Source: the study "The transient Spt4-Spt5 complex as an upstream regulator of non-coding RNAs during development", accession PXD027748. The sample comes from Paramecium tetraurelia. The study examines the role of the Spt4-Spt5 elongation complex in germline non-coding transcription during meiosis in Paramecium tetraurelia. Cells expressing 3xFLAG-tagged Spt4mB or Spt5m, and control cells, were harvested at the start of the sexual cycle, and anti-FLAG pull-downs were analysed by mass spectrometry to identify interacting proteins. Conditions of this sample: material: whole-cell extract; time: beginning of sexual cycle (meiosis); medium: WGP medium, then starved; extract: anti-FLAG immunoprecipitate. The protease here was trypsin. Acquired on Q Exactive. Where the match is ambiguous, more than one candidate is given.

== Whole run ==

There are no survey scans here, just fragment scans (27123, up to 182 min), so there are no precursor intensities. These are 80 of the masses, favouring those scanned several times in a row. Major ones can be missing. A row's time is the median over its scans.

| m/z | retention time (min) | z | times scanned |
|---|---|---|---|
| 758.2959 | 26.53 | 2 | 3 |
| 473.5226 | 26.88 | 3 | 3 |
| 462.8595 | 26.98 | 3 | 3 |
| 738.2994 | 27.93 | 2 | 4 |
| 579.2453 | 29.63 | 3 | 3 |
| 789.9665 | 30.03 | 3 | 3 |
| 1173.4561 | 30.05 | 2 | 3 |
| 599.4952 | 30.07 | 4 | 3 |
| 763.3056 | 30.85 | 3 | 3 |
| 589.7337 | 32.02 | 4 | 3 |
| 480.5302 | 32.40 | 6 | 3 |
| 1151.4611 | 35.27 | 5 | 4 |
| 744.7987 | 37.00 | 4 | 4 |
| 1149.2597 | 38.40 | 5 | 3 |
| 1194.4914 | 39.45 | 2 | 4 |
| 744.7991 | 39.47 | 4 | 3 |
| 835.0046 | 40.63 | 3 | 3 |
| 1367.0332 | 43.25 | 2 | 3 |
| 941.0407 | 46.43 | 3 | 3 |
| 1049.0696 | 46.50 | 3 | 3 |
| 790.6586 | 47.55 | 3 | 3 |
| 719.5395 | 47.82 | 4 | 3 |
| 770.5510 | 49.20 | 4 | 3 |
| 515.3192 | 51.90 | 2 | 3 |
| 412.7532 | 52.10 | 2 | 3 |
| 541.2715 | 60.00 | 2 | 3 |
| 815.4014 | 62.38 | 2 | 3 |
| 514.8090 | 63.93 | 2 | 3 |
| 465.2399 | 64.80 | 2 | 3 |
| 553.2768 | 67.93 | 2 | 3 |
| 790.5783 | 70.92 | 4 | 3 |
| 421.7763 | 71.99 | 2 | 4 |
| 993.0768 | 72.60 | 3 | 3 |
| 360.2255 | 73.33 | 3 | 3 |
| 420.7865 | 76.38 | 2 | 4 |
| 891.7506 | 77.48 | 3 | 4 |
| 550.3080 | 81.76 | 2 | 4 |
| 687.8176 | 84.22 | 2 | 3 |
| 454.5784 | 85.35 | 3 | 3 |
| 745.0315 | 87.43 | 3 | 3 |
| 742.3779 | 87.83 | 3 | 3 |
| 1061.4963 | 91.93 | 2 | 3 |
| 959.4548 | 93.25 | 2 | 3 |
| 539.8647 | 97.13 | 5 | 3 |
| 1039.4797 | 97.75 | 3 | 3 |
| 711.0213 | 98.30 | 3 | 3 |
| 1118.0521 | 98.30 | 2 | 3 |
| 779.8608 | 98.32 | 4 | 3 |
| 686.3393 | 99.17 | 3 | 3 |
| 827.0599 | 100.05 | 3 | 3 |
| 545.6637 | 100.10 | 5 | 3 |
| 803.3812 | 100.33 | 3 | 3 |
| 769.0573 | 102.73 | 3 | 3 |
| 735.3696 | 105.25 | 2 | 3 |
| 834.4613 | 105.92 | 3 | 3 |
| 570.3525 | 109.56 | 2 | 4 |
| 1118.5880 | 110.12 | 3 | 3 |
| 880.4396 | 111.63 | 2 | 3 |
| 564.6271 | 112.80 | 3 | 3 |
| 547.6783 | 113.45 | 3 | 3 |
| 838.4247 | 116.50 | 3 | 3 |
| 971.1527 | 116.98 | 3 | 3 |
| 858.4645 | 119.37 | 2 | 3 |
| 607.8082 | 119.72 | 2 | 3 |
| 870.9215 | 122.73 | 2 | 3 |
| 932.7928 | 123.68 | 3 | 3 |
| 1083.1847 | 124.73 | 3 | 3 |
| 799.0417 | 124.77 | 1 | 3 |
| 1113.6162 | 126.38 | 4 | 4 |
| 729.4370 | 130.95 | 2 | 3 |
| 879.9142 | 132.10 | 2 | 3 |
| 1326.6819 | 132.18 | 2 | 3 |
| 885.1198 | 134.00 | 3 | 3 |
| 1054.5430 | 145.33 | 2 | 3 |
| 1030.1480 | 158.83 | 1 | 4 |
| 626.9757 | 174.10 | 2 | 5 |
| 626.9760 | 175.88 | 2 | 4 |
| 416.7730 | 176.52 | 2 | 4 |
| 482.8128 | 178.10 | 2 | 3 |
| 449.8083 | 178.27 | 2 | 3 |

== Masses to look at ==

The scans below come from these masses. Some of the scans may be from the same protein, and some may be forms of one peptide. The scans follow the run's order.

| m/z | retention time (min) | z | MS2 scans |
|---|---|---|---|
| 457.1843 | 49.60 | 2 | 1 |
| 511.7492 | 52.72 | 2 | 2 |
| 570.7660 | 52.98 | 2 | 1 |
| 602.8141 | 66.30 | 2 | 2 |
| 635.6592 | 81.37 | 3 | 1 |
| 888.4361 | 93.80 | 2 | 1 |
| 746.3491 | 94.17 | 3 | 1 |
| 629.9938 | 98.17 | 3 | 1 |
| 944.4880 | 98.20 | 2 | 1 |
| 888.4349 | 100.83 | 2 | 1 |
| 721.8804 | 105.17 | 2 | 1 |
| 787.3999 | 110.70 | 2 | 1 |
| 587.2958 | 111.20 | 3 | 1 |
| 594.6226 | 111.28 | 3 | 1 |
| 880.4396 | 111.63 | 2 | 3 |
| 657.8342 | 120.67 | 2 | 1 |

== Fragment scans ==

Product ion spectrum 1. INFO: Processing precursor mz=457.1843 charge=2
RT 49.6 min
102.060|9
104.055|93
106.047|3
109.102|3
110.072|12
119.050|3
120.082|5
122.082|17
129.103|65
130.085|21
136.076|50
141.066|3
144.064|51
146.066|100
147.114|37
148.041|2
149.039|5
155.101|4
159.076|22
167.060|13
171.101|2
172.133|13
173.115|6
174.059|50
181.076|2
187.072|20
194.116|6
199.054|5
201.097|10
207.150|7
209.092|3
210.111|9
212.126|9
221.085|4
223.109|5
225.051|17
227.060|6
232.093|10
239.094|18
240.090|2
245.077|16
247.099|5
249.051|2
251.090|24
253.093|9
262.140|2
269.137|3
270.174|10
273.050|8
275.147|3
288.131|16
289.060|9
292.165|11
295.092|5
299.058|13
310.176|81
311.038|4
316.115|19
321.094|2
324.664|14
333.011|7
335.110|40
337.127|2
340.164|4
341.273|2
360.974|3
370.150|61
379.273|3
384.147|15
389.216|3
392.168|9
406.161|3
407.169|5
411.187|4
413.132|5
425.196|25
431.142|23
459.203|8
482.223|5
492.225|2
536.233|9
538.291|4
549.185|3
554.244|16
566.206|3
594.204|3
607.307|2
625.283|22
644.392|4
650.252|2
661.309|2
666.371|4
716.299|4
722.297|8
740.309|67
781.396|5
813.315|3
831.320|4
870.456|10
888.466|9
Interpreted peaks:
m/z 147.114: y1
m/z 310.176: y2
m/z 554.244: y4
m/z 625.283: y5
m/z 740.309: y6
m/z 174.059: b1
m/z 129.103: y1-18
m/z 130.085: y1-17
m/z 292.165: y2-18
m/z 536.233: y4-18
m/z 722.297: y6-18
m/z 146.066: a1
m/z 159.076: int(DA-28)
m/z 187.072: int(DA)
m/z 245.077: int(ED)
m/z 316.115: int(DAE)
m/z 431.142: int(DAED)
m/z 104.055: immonium M
m/z 136.076: immonium Y
ID: [Acetyl]-MDAEDYK (99%)
Protein: Adenosylhomocysteinase (GSPATT00004317001, A0BCF6)

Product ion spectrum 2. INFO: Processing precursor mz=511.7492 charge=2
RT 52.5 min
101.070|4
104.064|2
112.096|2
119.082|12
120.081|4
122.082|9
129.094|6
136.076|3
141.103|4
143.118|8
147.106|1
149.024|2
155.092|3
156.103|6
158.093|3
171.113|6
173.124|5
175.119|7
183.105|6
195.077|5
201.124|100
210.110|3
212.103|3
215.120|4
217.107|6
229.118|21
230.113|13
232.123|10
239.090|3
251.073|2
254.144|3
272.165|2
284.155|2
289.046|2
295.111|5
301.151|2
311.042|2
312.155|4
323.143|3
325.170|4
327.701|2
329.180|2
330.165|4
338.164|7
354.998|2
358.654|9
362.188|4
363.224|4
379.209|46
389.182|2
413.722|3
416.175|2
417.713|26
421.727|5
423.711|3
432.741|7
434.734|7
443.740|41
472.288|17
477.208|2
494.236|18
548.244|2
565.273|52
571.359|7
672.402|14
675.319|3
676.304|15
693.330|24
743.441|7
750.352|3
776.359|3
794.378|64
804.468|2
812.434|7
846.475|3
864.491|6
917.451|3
Interpreted peaks:
m/z 175.119: y1
m/z 379.209: y3
m/z 494.236: y4
m/z 565.273: y5
m/z 693.330: y6
m/z 794.378: y7
m/z 229.118: b2
m/z 330.165: b3
m/z 158.093: y1-17
m/z 477.208: y4-17
m/z 548.244: y5-17
m/z 675.319: y6-18
m/z 676.304: y6-17
m/z 338.164: y6-18^2
m/z 389.182: y7-17^2
m/z 312.155: b3-18
m/z 201.124: a2
m/z 212.103: int(TQ-18)
m/z 230.113: int(TQ)
m/z 301.151: int(TQA)
m/z 416.175: int(TQAD)
m/z 101.070: immonium Q
m/z 120.081: immonium F
ID: DITQADFGR (99%)
Protein: Adenosylhomocysteinase (GSPATT00004317001, A0BCF6)

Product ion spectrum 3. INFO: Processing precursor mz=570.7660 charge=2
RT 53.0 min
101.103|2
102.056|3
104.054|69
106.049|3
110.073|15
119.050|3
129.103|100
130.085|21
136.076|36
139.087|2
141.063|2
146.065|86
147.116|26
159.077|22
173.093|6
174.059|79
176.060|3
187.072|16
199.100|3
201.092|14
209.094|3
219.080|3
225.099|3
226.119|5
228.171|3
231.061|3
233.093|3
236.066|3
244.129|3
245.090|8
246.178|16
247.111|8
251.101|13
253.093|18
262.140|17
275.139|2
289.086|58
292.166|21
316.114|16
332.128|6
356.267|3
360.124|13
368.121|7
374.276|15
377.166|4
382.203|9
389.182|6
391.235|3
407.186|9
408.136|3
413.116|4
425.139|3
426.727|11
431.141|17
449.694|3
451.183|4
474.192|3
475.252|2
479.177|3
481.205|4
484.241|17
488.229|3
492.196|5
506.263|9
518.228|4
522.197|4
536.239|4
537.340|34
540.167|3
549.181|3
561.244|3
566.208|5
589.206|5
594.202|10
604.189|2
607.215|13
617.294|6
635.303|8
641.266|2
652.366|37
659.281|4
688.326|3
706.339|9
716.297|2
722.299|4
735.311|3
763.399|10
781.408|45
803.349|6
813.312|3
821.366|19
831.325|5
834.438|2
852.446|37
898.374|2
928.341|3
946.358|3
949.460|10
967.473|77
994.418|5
Compared with scan 1, the neutral mass is about 227.16 Da heavier. Shared peaks include that scan's b1. Shifted by that mass: that scan's y1 to 374.276 (y3 here), y2 to 537.340 (y4 here), y4 to 781.408 (y6 here), y5 to 852.446 (y7 here), y6 to 967.473 (y8 here).
Interpreted peaks:
m/z 246.178: y2
m/z 374.276: y3
m/z 537.340: y4
m/z 652.366: y5
m/z 781.408: y6
m/z 852.446: y7
m/z 426.727: y7^2
m/z 967.473: y8
m/z 484.241: y8^2
m/z 174.059: b1
m/z 289.086: b2
m/z 360.124: b3
m/z 604.189: b5
m/z 994.418: b8
m/z 129.103: y1-18
m/z 130.085: y1-17
m/z 228.171: y2-18
m/z 356.267: y3-18
m/z 763.399: y6-18
m/z 382.203: y6-18^2
m/z 834.438: y7-18
m/z 949.460: y8-18
m/z 146.065: a1
m/z 332.128: a3
m/z 159.077: int(DA-28)
m/z 187.072: int(DA)
m/z 292.166: int(YK)
m/z 316.114: int(DAE)
m/z 391.235: int(YKV)
m/z 431.141: int(DAED)
m/z 479.177: int(AEDY)
m/z 506.263: int(DYKV)
m/z 536.239: int(EDYK)
m/z 102.056: immonium E
m/z 104.054: immonium M
m/z 136.076: immonium Y
ID: [Acetyl]-MDAEDYKVK (99%)
Protein: Adenosylhomocysteinase (GSPATT00004317001, A0BCF6)

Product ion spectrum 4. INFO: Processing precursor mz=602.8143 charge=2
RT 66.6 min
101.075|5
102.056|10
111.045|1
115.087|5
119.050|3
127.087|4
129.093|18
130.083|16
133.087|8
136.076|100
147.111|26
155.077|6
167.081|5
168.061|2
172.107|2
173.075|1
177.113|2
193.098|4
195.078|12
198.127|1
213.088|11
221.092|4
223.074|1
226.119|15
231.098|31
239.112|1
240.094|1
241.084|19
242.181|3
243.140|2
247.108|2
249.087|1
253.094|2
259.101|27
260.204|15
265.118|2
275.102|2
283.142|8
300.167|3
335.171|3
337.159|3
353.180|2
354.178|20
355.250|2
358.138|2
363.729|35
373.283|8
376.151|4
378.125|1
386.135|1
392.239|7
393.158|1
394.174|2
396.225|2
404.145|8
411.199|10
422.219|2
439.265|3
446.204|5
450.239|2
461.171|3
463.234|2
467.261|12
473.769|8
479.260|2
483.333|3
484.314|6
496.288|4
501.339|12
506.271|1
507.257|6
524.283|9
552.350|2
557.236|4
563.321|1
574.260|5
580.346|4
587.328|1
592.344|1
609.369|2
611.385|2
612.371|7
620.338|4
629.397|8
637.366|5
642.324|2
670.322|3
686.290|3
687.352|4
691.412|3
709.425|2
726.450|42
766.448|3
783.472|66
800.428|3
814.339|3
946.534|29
Interpreted peaks:
m/z 147.111: y1
m/z 373.283: y3
m/z 501.339: y4
m/z 629.397: y5
m/z 726.450: y6
m/z 363.729: y6^2
m/z 783.472: y7
m/z 392.239: y7^2
m/z 946.534: y8
m/z 473.769: y8^2
m/z 484.314: y4-17
m/z 612.371: y5-17
m/z 709.425: y6-17
m/z 766.448: y7-17
m/z 241.084: b2-18
m/z 404.145: b3-18
m/z 461.171: b4-18
m/z 814.339: b7-18
m/z 102.056: a1
m/z 231.098: a2
m/z 193.098: int(YG-28)
m/z 221.092: int(YG)
m/z 226.119: int(PQ)
m/z 283.142: int(GPQ)
m/z 354.178: int(PQQ)
m/z 411.199: int(GPQQ)
m/z 446.204: int(YGPQ)
m/z 467.261: int(PQQI)
m/z 580.346: int(PQQIL)
m/z 136.076: immonium Y
ID: EEYGPQQILK (99%)
Protein: Adenosylhomocysteinase (GSPATT00004317001, A0BCF6)

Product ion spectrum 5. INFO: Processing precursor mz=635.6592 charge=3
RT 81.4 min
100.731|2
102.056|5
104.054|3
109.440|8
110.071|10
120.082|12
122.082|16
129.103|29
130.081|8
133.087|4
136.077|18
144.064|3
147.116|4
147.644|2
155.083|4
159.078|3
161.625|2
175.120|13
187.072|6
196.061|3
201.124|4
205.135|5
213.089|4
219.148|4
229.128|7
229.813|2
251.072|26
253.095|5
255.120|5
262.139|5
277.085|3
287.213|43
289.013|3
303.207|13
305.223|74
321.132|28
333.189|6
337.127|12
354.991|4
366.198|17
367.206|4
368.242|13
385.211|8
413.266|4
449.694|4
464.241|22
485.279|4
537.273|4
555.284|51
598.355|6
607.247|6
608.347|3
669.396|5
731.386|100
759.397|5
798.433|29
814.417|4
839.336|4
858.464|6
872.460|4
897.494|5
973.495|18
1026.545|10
Interpreted peaks:
m/z 175.120: y1
m/z 333.189: y3
m/z 731.386: y7
m/z 366.198: y7^2
m/z 485.279: b4
m/z 598.355: b5
m/z 669.396: b6
m/z 798.433: b7
m/z 897.494: b8
m/z 1026.545: b9
m/z 229.128: y2-17
m/z 102.056: immonium E
m/z 104.054: immonium M
ID: KEINLAEVEM[Oxidation]PGLMSAR with an M+1 precursor (99%)
Protein: Adenosylhomocysteinase (GSPATT00004317001, A0BCF6)

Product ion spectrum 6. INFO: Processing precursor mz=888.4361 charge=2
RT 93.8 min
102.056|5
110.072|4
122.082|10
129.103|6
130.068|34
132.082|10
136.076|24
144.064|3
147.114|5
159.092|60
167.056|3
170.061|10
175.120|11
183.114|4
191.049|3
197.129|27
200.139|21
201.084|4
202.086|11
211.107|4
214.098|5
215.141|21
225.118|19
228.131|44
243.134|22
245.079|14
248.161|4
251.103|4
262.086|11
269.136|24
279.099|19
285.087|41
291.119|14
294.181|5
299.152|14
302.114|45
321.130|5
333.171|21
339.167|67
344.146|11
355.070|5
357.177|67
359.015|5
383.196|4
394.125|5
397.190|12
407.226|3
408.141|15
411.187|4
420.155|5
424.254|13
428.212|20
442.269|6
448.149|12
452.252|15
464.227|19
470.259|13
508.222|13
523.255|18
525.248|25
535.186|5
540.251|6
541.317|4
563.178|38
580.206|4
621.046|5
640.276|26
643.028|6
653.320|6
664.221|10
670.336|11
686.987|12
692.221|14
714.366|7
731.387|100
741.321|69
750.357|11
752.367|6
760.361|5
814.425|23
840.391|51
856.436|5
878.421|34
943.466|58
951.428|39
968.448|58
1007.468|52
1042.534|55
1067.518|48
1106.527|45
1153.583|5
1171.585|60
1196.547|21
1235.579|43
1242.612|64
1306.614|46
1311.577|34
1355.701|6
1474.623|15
Interpreted peaks:
m/z 175.120: y1
m/z 464.227: y4
m/z 731.387: y7
m/z 878.421: y8
m/z 1007.468: y9
m/z 1106.527: y10
m/z 1235.579: y11
m/z 1306.614: y12
m/z 243.134: b2
m/z 357.177: b3
m/z 470.259: b4
m/z 670.336: b6
m/z 714.366: y7-17
m/z 814.425: y8-64
m/z 943.466: y9-64
m/z 1042.534: y10-64
m/z 1171.585: y11-64
m/z 1242.612: y12-64
m/z 1355.701: y13-64
m/z 339.167: b3-18
m/z 452.252: b4-18
m/z 653.320: b6-17
m/z 102.056: a1
m/z 215.141: a2
m/z 442.269: a4
m/z 856.436: parent-64^2
m/z 428.212: int(NLAE)
ID: EINLAEVEM[Oxidation]PGLMSAR (99%)
Protein: Adenosylhomocysteinase (GSPATT00004317001, A0BCF6)
Likely interfering peptide: WDYDEVQVTDQCFK, 2+, precursor 888.38. Ions: y1 147.114, y2 294.181, b2 302.114, y3 397.190, y4 525.248, b4 580.206, y5 640.276, y6 741.321, y7 840.391, y8 968.448, y9 1067.518

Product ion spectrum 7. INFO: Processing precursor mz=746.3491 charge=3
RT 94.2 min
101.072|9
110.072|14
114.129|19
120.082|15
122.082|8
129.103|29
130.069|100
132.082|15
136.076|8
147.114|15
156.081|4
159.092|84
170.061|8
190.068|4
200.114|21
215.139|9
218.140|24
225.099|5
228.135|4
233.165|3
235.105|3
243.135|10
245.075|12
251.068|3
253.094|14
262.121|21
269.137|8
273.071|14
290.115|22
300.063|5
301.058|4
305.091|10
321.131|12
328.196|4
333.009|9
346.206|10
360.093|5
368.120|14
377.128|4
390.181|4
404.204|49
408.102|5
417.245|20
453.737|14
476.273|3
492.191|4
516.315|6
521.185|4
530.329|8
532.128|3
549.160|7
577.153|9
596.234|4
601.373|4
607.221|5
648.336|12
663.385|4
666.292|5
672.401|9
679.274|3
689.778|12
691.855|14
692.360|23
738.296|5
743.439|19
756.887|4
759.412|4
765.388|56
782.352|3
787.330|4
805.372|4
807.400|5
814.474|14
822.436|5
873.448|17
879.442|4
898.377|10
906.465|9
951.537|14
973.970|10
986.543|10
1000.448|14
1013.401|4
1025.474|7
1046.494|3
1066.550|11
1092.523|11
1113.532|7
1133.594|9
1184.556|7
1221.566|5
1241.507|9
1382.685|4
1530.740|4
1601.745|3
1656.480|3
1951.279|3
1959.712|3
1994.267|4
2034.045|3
Interpreted peaks:
m/z 147.114: y1
m/z 346.206: y3
m/z 417.245: y4
m/z 530.329: y5
m/z 601.373: y6
m/z 672.401: y7
m/z 743.439: y8
m/z 814.474: y9
m/z 951.537: y10
m/z 476.273: y10^2
m/z 1066.550: y11
m/z 648.336: y13^2
m/z 1382.685: y14
m/z 691.855: y14^2
m/z 765.388: y15^2
m/z 973.970: y19^2
m/z 1025.474: y20^2
m/z 377.128: b3
m/z 129.103: y1-18
m/z 328.196: y7-17^2
m/z 577.153: b5-17
m/z 738.296: b13-18^2
m/z 305.091: int(SCN)
m/z 408.102: int(CSCN)
m/z 101.072: immonium Q
m/z 110.072: immonium H
m/z 120.082: immonium F
m/z 159.092: immonium W
m/z 692.360: y14^2 13C
ID: WCSCNIFSTQDHAAAAIAQAK with an M+1 precursor (99%)
Protein: Adenosylhomocysteinase (GSPATT00004317001, A0BCF6)

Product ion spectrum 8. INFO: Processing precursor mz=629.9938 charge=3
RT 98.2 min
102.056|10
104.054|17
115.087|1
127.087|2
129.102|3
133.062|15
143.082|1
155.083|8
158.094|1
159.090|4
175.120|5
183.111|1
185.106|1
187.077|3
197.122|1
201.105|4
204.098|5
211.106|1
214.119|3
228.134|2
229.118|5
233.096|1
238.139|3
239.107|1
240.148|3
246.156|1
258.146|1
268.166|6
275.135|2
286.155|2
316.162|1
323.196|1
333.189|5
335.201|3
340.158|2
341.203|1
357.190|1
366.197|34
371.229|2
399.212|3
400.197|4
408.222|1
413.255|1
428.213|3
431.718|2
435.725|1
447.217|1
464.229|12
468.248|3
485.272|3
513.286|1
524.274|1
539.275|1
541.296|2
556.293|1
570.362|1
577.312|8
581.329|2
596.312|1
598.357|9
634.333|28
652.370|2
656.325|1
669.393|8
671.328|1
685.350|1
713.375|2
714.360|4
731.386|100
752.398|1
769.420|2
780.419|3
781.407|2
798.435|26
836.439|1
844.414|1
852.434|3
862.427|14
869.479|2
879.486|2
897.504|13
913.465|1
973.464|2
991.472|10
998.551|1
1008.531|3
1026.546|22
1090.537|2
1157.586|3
Compared with scan 6, this peptide measures about 112.10 Da heavier. Recurring here: scan 6's y1, y4 and y7.
Interpreted peaks:
m/z 175.120: y1
m/z 246.156: y2
m/z 333.189: y3
m/z 464.229: y4
m/z 577.312: y5
m/z 634.333: y6
m/z 731.386: y7
m/z 366.197: y7^2
m/z 862.427: y8
m/z 431.718: y8^2
m/z 991.472: y9
m/z 1090.537: y10
m/z 258.146: b2
m/z 371.229: b3
m/z 485.272: b4
m/z 598.357: b5
m/z 669.393: b6
m/z 335.201: b6^2
m/z 798.435: b7
m/z 897.504: b8
m/z 1026.546: b9
m/z 1157.586: b10
m/z 158.094: y1-17
m/z 316.162: y3-17
m/z 713.375: y7-18
m/z 714.360: y7-17
m/z 357.190: y7-18^2
m/z 844.414: y8-18
m/z 973.464: y9-18
m/z 468.248: b4-17
m/z 581.329: b5-17
m/z 652.370: b6-17
m/z 780.419: b7-18
m/z 781.407: b7-17
m/z 879.486: b8-18
m/z 1008.531: b9-18
m/z 570.362: a5
m/z 998.551: a9
m/z 127.087: int(PG-28)
m/z 155.083: int(PG)
m/z 211.106: int(EV-18)
m/z 228.134: int(IN)
m/z 229.118: int(EV)
m/z 268.166: int(PGL)
m/z 428.213: int(NLAE)
m/z 102.056: immonium E
m/z 104.054: immonium M
ID: KEINLAEVEMPGLMSAR (99%)
Protein: Adenosylhomocysteinase (GSPATT00004317001, A0BCF6)

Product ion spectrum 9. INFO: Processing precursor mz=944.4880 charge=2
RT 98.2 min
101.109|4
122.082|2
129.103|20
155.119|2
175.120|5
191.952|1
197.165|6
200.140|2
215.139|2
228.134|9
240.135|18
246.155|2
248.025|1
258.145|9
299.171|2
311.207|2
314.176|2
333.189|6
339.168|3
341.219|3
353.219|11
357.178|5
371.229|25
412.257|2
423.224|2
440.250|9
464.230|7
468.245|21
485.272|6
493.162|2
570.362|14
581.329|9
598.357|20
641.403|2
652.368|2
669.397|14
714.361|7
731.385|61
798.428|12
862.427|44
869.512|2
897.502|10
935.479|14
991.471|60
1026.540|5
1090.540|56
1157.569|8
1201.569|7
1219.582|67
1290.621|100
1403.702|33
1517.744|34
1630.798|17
The same neutral mass as scan 8, at another charge and at about the same time. Shared peaks include scan 8's y1, y2, y3, y4, y7, y8, y9 and y10.
Interpreted peaks:
m/z 175.120: y1
m/z 246.155: y2
m/z 333.189: y3
m/z 464.230: y4
m/z 731.385: y7
m/z 862.427: y8
m/z 991.471: y9
m/z 1090.540: y10
m/z 1219.582: y11
m/z 1290.621: y12
m/z 1403.702: y13
m/z 1517.744: y14
m/z 258.145: b2
m/z 371.229: b3
m/z 485.272: b4
m/z 598.357: b5
m/z 669.397: b6
m/z 798.428: b7
m/z 897.502: b8
m/z 1026.540: b9
m/z 714.361: y7-17
m/z 1201.569: y11-18
m/z 240.135: b2-18
m/z 353.219: b3-18
m/z 468.245: b4-17
m/z 581.329: b5-17
m/z 652.368: b6-17
m/z 440.250: b8-18^2
m/z 101.109: a1
m/z 570.362: a5
m/z 641.403: a6
m/z 869.512: a8
m/z 935.479: parent-18^2
m/z 200.140: int(IN-28)
m/z 228.134: int(IN)
m/z 299.171: int(NLA)
m/z 339.168: int(EIN-18)
m/z 341.219: int(INL)
m/z 357.178: int(EIN)
m/z 412.257: int(INLA)
ID: KEINLAEVEMPGLMSAR (99%)
Protein: Adenosylhomocysteinase (GSPATT00004317001, A0BCF6)

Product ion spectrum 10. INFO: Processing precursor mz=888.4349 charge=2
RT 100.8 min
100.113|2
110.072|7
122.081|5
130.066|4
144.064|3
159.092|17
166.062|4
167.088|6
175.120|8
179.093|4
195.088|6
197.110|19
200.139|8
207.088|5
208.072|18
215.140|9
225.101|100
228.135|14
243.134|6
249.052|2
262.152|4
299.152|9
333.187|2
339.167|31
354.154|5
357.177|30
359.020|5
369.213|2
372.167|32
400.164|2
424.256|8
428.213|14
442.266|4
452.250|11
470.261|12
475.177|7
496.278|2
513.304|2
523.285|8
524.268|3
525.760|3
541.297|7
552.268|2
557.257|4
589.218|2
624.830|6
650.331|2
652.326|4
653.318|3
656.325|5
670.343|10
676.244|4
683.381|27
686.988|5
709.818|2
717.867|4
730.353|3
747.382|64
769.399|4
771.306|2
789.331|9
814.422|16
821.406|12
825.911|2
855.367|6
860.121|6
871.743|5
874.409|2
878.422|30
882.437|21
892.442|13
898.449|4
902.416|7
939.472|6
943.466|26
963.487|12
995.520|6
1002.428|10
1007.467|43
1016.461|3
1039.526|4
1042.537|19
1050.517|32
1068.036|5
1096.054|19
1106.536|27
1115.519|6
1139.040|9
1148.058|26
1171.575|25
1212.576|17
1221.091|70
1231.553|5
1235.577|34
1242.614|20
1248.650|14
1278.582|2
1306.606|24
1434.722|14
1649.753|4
Same precursor as scan 6, but 7 min later. A modification may sit on another residue here, which would move the fragments between the two sites. The peaks in common include scan 6's b4, b6, y1, y8, y9, y10, y11 and y12.
Interpreted peaks:
m/z 175.120: y1
m/z 333.187: y3
m/z 650.331: y6
m/z 747.382: y7
m/z 878.422: y8
m/z 1007.467: y9
m/z 1106.536: y10
m/z 1235.577: y11
m/z 1306.606: y12
m/z 243.134: b2
m/z 357.177: b3
m/z 470.261: b4
m/z 541.297: b5
m/z 670.343: b6
m/z 898.449: b8
m/z 683.381: y7-64
m/z 730.353: y7-17
m/z 814.422: y8-64
m/z 943.466: y9-64
m/z 1042.537: y10-64
m/z 1171.575: y11-64
m/z 1242.614: y12-64
m/z 339.167: b3-18
m/z 452.250: b4-18
m/z 523.285: b5-18
m/z 524.268: b5-17
m/z 652.326: b6-18
m/z 653.318: b6-17
m/z 215.140: a2
m/z 442.266: a4
m/z 513.304: a5
m/z 428.213: int(NLAE)
ID: EINLAEVEMPGLM[Oxidation]SAR (98%)
Protein: Adenosylhomocysteinase (GSPATT00004317001, A0BCF6)

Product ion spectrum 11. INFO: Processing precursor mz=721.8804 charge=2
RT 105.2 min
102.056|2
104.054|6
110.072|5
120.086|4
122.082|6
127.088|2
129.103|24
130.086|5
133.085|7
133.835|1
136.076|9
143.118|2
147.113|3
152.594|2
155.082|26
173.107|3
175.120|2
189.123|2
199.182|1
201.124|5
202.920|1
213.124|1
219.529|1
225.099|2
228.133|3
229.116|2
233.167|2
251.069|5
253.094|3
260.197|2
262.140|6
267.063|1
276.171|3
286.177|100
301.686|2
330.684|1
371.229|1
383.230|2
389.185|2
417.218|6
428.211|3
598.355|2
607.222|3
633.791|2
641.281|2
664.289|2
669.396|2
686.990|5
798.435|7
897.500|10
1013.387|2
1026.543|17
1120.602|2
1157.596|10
Compared with scan 8, this peptide measures about 445.21 Da lighter. Recurring here: that scan's b3, b5, b6, b7, b8, b9 and b10. Moved by the same mass: that scan's y6 to 189.123 (y2 here), y7 to 286.177 (y3 here), y8 to 417.218 (y4 here).
Interpreted peaks:
m/z 189.123: y2
m/z 286.177: y3
m/z 417.218: y4
m/z 371.229: b3
m/z 598.355: b5
m/z 669.396: b6
m/z 798.435: b7
m/z 897.500: b8
m/z 1026.543: b9
m/z 1157.596: b10
m/z 127.088: int(PG-28)
m/z 155.082: int(PG)
m/z 228.133: int(IN)
m/z 428.211: int(NLAE)
m/z 102.056: immonium E
m/z 104.054: immonium M
ID: KEINLAEVEMPGL (95%)
Protein: Adenosylhomocysteinase (GSPATT00004317001, A0BCF6)

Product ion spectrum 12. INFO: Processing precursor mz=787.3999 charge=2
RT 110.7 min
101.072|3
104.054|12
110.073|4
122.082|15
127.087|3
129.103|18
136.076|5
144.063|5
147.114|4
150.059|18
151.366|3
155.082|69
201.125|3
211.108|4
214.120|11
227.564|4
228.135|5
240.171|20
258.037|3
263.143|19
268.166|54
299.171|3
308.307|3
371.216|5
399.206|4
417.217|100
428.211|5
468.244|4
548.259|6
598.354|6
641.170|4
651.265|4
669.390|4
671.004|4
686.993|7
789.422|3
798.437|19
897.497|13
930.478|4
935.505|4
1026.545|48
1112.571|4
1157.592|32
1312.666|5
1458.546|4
Relative to scan 11, the neutral mass is about 131.04 Da heavier. The peaks in common include scan 11's b5, b6, b7, b8, b9 and b10. Moved by the same mass: scan 11's y3 to 417.217 (y4 here), y4 to 548.259 (y5 here).
Interpreted peaks:
m/z 150.059: y1
m/z 263.143: y2
m/z 417.217: y4
m/z 548.259: y5
m/z 598.354: b5
m/z 669.390: b6
m/z 798.437: b7
m/z 897.497: b8
m/z 1026.545: b9
m/z 1157.592: b10
m/z 399.206: y4-18
m/z 468.244: b4-17
m/z 127.087: int(PG-28)
m/z 155.082: int(PG)
m/z 228.135: int(IN)
m/z 268.166: int(PGL)
m/z 299.171: int(NLA)
m/z 428.211: int(NLAE)
m/z 104.054: immonium M
ID: KEINLAEVEMPGLM (99%)
Protein: Adenosylhomocysteinase (GSPATT00004317001, A0BCF6)

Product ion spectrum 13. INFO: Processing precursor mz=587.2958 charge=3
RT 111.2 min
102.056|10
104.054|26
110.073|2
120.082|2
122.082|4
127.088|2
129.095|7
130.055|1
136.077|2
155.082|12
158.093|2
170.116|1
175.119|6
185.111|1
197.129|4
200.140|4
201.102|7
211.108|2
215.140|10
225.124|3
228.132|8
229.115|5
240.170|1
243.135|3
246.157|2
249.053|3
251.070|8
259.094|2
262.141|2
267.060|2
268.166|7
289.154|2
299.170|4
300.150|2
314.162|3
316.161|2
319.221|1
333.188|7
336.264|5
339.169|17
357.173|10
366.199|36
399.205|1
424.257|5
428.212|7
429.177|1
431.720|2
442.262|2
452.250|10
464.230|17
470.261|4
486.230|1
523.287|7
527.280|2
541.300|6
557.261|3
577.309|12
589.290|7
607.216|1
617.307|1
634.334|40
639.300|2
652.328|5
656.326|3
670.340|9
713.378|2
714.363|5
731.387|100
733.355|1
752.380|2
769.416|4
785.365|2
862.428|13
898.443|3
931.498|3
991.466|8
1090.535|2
Compared with scan 10, this peptide measures about 15.99 Da lighter. Shared peaks include that scan's b2, b3, b4, b5, b6, b8, y1 and y3. Shifted by that mass: that scan's y6 to 634.334, y7 to 731.387, y8 to 862.428, y9 to 991.466, y10 to 1090.535.
Interpreted peaks:
m/z 175.119: y1
m/z 246.157: y2
m/z 333.188: y3
m/z 464.230: y4
m/z 577.309: y5
m/z 634.334: y6
m/z 731.387: y7
m/z 366.199: y7^2
m/z 862.428: y8
m/z 431.720: y8^2
m/z 991.466: y9
m/z 1090.535: y10
m/z 243.135: b2
m/z 357.173: b3
m/z 470.261: b4
m/z 541.300: b5
m/z 670.340: b6
m/z 769.416: b7
m/z 898.443: b8
m/z 158.093: y1-17
m/z 316.161: y3-17
m/z 617.307: y6-17
m/z 713.378: y7-18
m/z 714.363: y7-17
m/z 225.124: b2-18
m/z 339.169: b3-18
m/z 452.250: b4-18
m/z 523.287: b5-18
m/z 652.328: b6-18
m/z 752.380: b7-17
m/z 102.056: a1
m/z 215.140: a2
m/z 127.088: int(PG-28)
m/z 155.082: int(PG)
m/z 200.140: int(IN-28)
m/z 228.132: int(IN)
m/z 268.166: int(PGL)
m/z 299.170: int(NLA)
m/z 399.205: int(MPGL)
m/z 428.212: int(NLAE)
m/z 104.054: immonium M
ID: EINLAEVEMPGLMSAR (99%)
Protein: Adenosylhomocysteinase (GSPATT00004317001, A0BCF6)

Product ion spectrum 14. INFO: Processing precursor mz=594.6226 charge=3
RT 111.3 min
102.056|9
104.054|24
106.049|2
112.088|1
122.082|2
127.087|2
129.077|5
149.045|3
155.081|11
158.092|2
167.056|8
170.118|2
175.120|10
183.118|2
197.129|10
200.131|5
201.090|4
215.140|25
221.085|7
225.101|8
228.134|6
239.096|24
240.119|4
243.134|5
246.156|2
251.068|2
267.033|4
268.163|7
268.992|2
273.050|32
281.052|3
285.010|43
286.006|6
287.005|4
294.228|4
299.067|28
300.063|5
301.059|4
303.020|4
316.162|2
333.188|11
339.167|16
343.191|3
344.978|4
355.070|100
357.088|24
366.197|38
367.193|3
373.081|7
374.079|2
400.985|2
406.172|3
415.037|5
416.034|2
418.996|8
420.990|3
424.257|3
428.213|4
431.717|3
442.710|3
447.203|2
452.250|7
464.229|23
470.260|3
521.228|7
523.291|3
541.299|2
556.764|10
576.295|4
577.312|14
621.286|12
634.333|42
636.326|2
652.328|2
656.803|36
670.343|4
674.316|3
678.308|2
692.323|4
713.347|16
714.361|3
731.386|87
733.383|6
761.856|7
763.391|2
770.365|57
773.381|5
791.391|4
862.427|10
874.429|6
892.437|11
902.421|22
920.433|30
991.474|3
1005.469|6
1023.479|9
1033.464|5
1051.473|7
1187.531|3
Against scan 13, this peptide measures about 21.98 Da heavier. Shared peaks include that scan's y4, y5, y6, y7, y7^2, y8, y8^2 and y9. Shifted by that mass: scan 13's b6 to 692.323, b7 to 791.391, b8 to 920.433.
Interpreted peaks:
m/z 175.120: y1
m/z 246.156: y2
m/z 333.188: y3
m/z 464.229: y4
m/z 577.312: y5
m/z 634.333: y6
m/z 731.386: y7
m/z 366.197: y7^2
m/z 862.427: y8
m/z 431.717: y8^2
m/z 991.474: y9
m/z 621.286: y11^2
m/z 656.803: y12^2
m/z 713.347: y13^2
m/z 770.365: y14^2
m/z 243.134: b2
m/z 470.260: b4
m/z 541.299: b5
m/z 692.323: b6
m/z 791.391: b7
m/z 920.433: b8
m/z 1051.473: b9
m/z 158.092: y1-17
m/z 316.162: y3-17
m/z 447.203: y4-17
m/z 714.361: y7-17
m/z 761.856: y14-17^2
m/z 339.167: b3-18
m/z 452.250: b4-18
m/z 523.291: b5-18
m/z 674.316: b6-18
m/z 773.381: b7-18
m/z 902.421: b8-18
m/z 1033.464: b9-18
m/z 1187.531: b11-18
m/z 102.056: a1
m/z 215.140: a2
m/z 763.391: a7
m/z 892.437: a8
m/z 1023.479: a9
m/z 127.087: int(PG-28)
m/z 155.081: int(PG)
m/z 228.134: int(IN)
m/z 268.163: int(PGL)
m/z 104.054: immonium M
m/z 112.088: immonium R-17
ID: EINLAEVEMPGLMSAR and a sodium ion in place of a proton (+21.982 Da), position not fixed by the fragments (90%)
Protein: Adenosylhomocysteinase (GSPATT00004317001, A0BCF6)

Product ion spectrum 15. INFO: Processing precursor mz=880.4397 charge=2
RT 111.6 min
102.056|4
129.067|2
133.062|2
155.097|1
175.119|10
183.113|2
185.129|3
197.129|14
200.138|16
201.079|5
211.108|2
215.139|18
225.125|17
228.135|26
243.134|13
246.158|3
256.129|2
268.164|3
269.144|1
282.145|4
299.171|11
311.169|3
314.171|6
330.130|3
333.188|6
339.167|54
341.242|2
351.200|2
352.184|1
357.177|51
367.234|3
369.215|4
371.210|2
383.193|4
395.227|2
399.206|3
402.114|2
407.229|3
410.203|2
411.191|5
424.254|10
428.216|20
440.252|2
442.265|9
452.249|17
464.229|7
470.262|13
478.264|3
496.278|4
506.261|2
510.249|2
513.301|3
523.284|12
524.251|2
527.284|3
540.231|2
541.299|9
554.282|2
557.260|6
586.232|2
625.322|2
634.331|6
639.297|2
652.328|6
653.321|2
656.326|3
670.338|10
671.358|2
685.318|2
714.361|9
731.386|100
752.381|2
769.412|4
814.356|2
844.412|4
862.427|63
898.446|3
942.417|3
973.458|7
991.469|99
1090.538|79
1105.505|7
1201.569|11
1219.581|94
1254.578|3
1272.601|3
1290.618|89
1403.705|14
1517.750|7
Same neutral mass as scan 13, at another charge and at about the same time. The peaks in common include that scan's y2, y3, y4, y6, y7, y8, y9 and y10.
Interpreted peaks:
m/z 175.119: y1
m/z 246.158: y2
m/z 333.188: y3
m/z 464.229: y4
m/z 634.331: y6
m/z 731.386: y7
m/z 862.427: y8
m/z 991.469: y9
m/z 1090.538: y10
m/z 1219.581: y11
m/z 1290.618: y12
m/z 1403.705: y13
m/z 1517.750: y14
m/z 243.134: b2
m/z 357.177: b3
m/z 470.262: b4
m/z 541.299: b5
m/z 670.338: b6
m/z 769.412: b7
m/z 898.446: b8
m/z 714.361: y7-17
m/z 844.412: y8-18
m/z 973.458: y9-18
m/z 1201.569: y11-18
m/z 1272.601: y12-18
m/z 225.125: b2-18
m/z 339.167: b3-18
m/z 452.249: b4-18
m/z 523.284: b5-18
m/z 652.328: b6-18
m/z 653.321: b6-17
m/z 752.381: b7-17
m/z 102.056: a1
m/z 215.139: a2
m/z 442.265: a4
m/z 513.301: a5
m/z 185.129: int(LA)
m/z 200.138: int(IN-28)
m/z 228.135: int(IN)
m/z 268.164: int(PGL)
m/z 299.171: int(NLA)
m/z 314.171: int(LAE)
m/z 399.206: int(MPGL)
m/z 428.216: int(NLAE)
ID: EINLAEVEMPGLMSAR (99%)
Protein: Adenosylhomocysteinase (GSPATT00004317001, A0BCF6)

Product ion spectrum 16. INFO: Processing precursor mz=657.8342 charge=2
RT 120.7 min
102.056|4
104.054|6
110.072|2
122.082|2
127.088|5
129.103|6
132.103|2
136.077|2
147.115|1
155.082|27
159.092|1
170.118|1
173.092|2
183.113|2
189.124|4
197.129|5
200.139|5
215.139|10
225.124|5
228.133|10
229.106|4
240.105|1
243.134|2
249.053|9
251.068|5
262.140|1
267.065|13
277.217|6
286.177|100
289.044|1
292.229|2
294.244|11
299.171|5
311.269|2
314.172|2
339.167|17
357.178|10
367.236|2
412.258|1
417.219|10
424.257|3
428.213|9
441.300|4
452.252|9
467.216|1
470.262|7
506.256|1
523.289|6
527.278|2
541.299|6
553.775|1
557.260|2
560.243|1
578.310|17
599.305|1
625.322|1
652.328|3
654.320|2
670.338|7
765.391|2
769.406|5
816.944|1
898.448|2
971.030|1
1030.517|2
Compared with scan 11, the neutral mass is about 128.09 Da lighter. The peaks in common include that scan's y2, y3 and y4. Shifted by that mass: scan 11's b3 to 243.134 (b2 here), b5 to 470.262 (b4 here), b6 to 541.299 (b5 here), b7 to 670.338 (b6 here), b8 to 769.406 (b7 here).
Interpreted peaks:
m/z 132.103: y1
m/z 189.124: y2
m/z 286.177: y3
m/z 417.219: y4
m/z 243.134: b2
m/z 357.178: b3
m/z 470.262: b4
m/z 541.299: b5
m/z 670.338: b6
m/z 769.406: b7
m/z 898.448: b8
m/z 225.124: b2-18
m/z 339.167: b3-18
m/z 452.252: b4-18
m/z 523.289: b5-18
m/z 652.328: b6-18
m/z 102.056: a1
m/z 215.139: a2
m/z 127.088: int(PG-28)
m/z 155.082: int(PG)
m/z 200.139: int(IN-28)
m/z 228.133: int(IN)
m/z 299.171: int(NLA)
m/z 314.172: int(LAE)
m/z 412.258: int(INLA)
m/z 428.213: int(NLAE)
m/z 104.054: immonium M
ID: EINLAEVEMPGL (95%)
Protein: Adenosylhomocysteinase (GSPATT00004317001, A0BCF6)

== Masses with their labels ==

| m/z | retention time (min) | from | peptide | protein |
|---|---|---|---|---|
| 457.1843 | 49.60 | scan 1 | [Acetyl]-MDAEDYK | Adenosylhomocysteinase (A0BCF6) |
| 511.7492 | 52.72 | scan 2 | DITQADFGR | Adenosylhomocysteinase (A0BCF6) |
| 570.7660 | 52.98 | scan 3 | [Acetyl]-MDAEDYKVK | Adenosylhomocysteinase (A0BCF6) |
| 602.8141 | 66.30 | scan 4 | EEYGPQQILK | Adenosylhomocysteinase (A0BCF6) |
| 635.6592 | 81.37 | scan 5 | KEINLAEVEM[Oxidation]PGLMSAR with an M+1 precursor | Adenosylhomocysteinase (A0BCF6) |
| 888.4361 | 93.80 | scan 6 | EINLAEVEM[Oxidation]PGLMSAR | Adenosylhomocysteinase (A0BCF6) |
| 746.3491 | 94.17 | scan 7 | WCSCNIFSTQDHAAAAIAQAK with an M+1 precursor | Adenosylhomocysteinase (A0BCF6) |
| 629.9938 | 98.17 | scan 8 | KEINLAEVEMPGLMSAR | Adenosylhomocysteinase (A0BCF6) |
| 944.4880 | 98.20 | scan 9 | KEINLAEVEMPGLMSAR | Adenosylhomocysteinase (A0BCF6) |
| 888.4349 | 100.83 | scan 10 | EINLAEVEMPGLM[Oxidation]SAR | Adenosylhomocysteinase (A0BCF6) |
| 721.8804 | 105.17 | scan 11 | KEINLAEVEMPGL | Adenosylhomocysteinase (A0BCF6) |
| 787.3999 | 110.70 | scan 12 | KEINLAEVEMPGLM | Adenosylhomocysteinase (A0BCF6) |
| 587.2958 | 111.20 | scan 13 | EINLAEVEMPGLMSAR | Adenosylhomocysteinase (A0BCF6) |
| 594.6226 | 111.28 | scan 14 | EINLAEVEMPGLMSAR, carrying a sodium ion in place of a proton (+21.982 Da) at an undetermined site | Adenosylhomocysteinase (A0BCF6) |
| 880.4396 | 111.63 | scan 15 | EINLAEVEMPGLMSAR | Adenosylhomocysteinase (A0BCF6) |
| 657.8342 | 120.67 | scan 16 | EINLAEVEMPGL | Adenosylhomocysteinase (A0BCF6) |

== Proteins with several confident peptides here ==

- Scans 1, 2, 3, 4, 5, 6, 7, 8, 9, 10, 11, 12, 13, 14, 15 and 16: 10 peptides of Adenosylhomocysteinase (GSPATT00004317001, A0BCF6). These scans cover residues 1-45 and 75-95 of its 477 residues.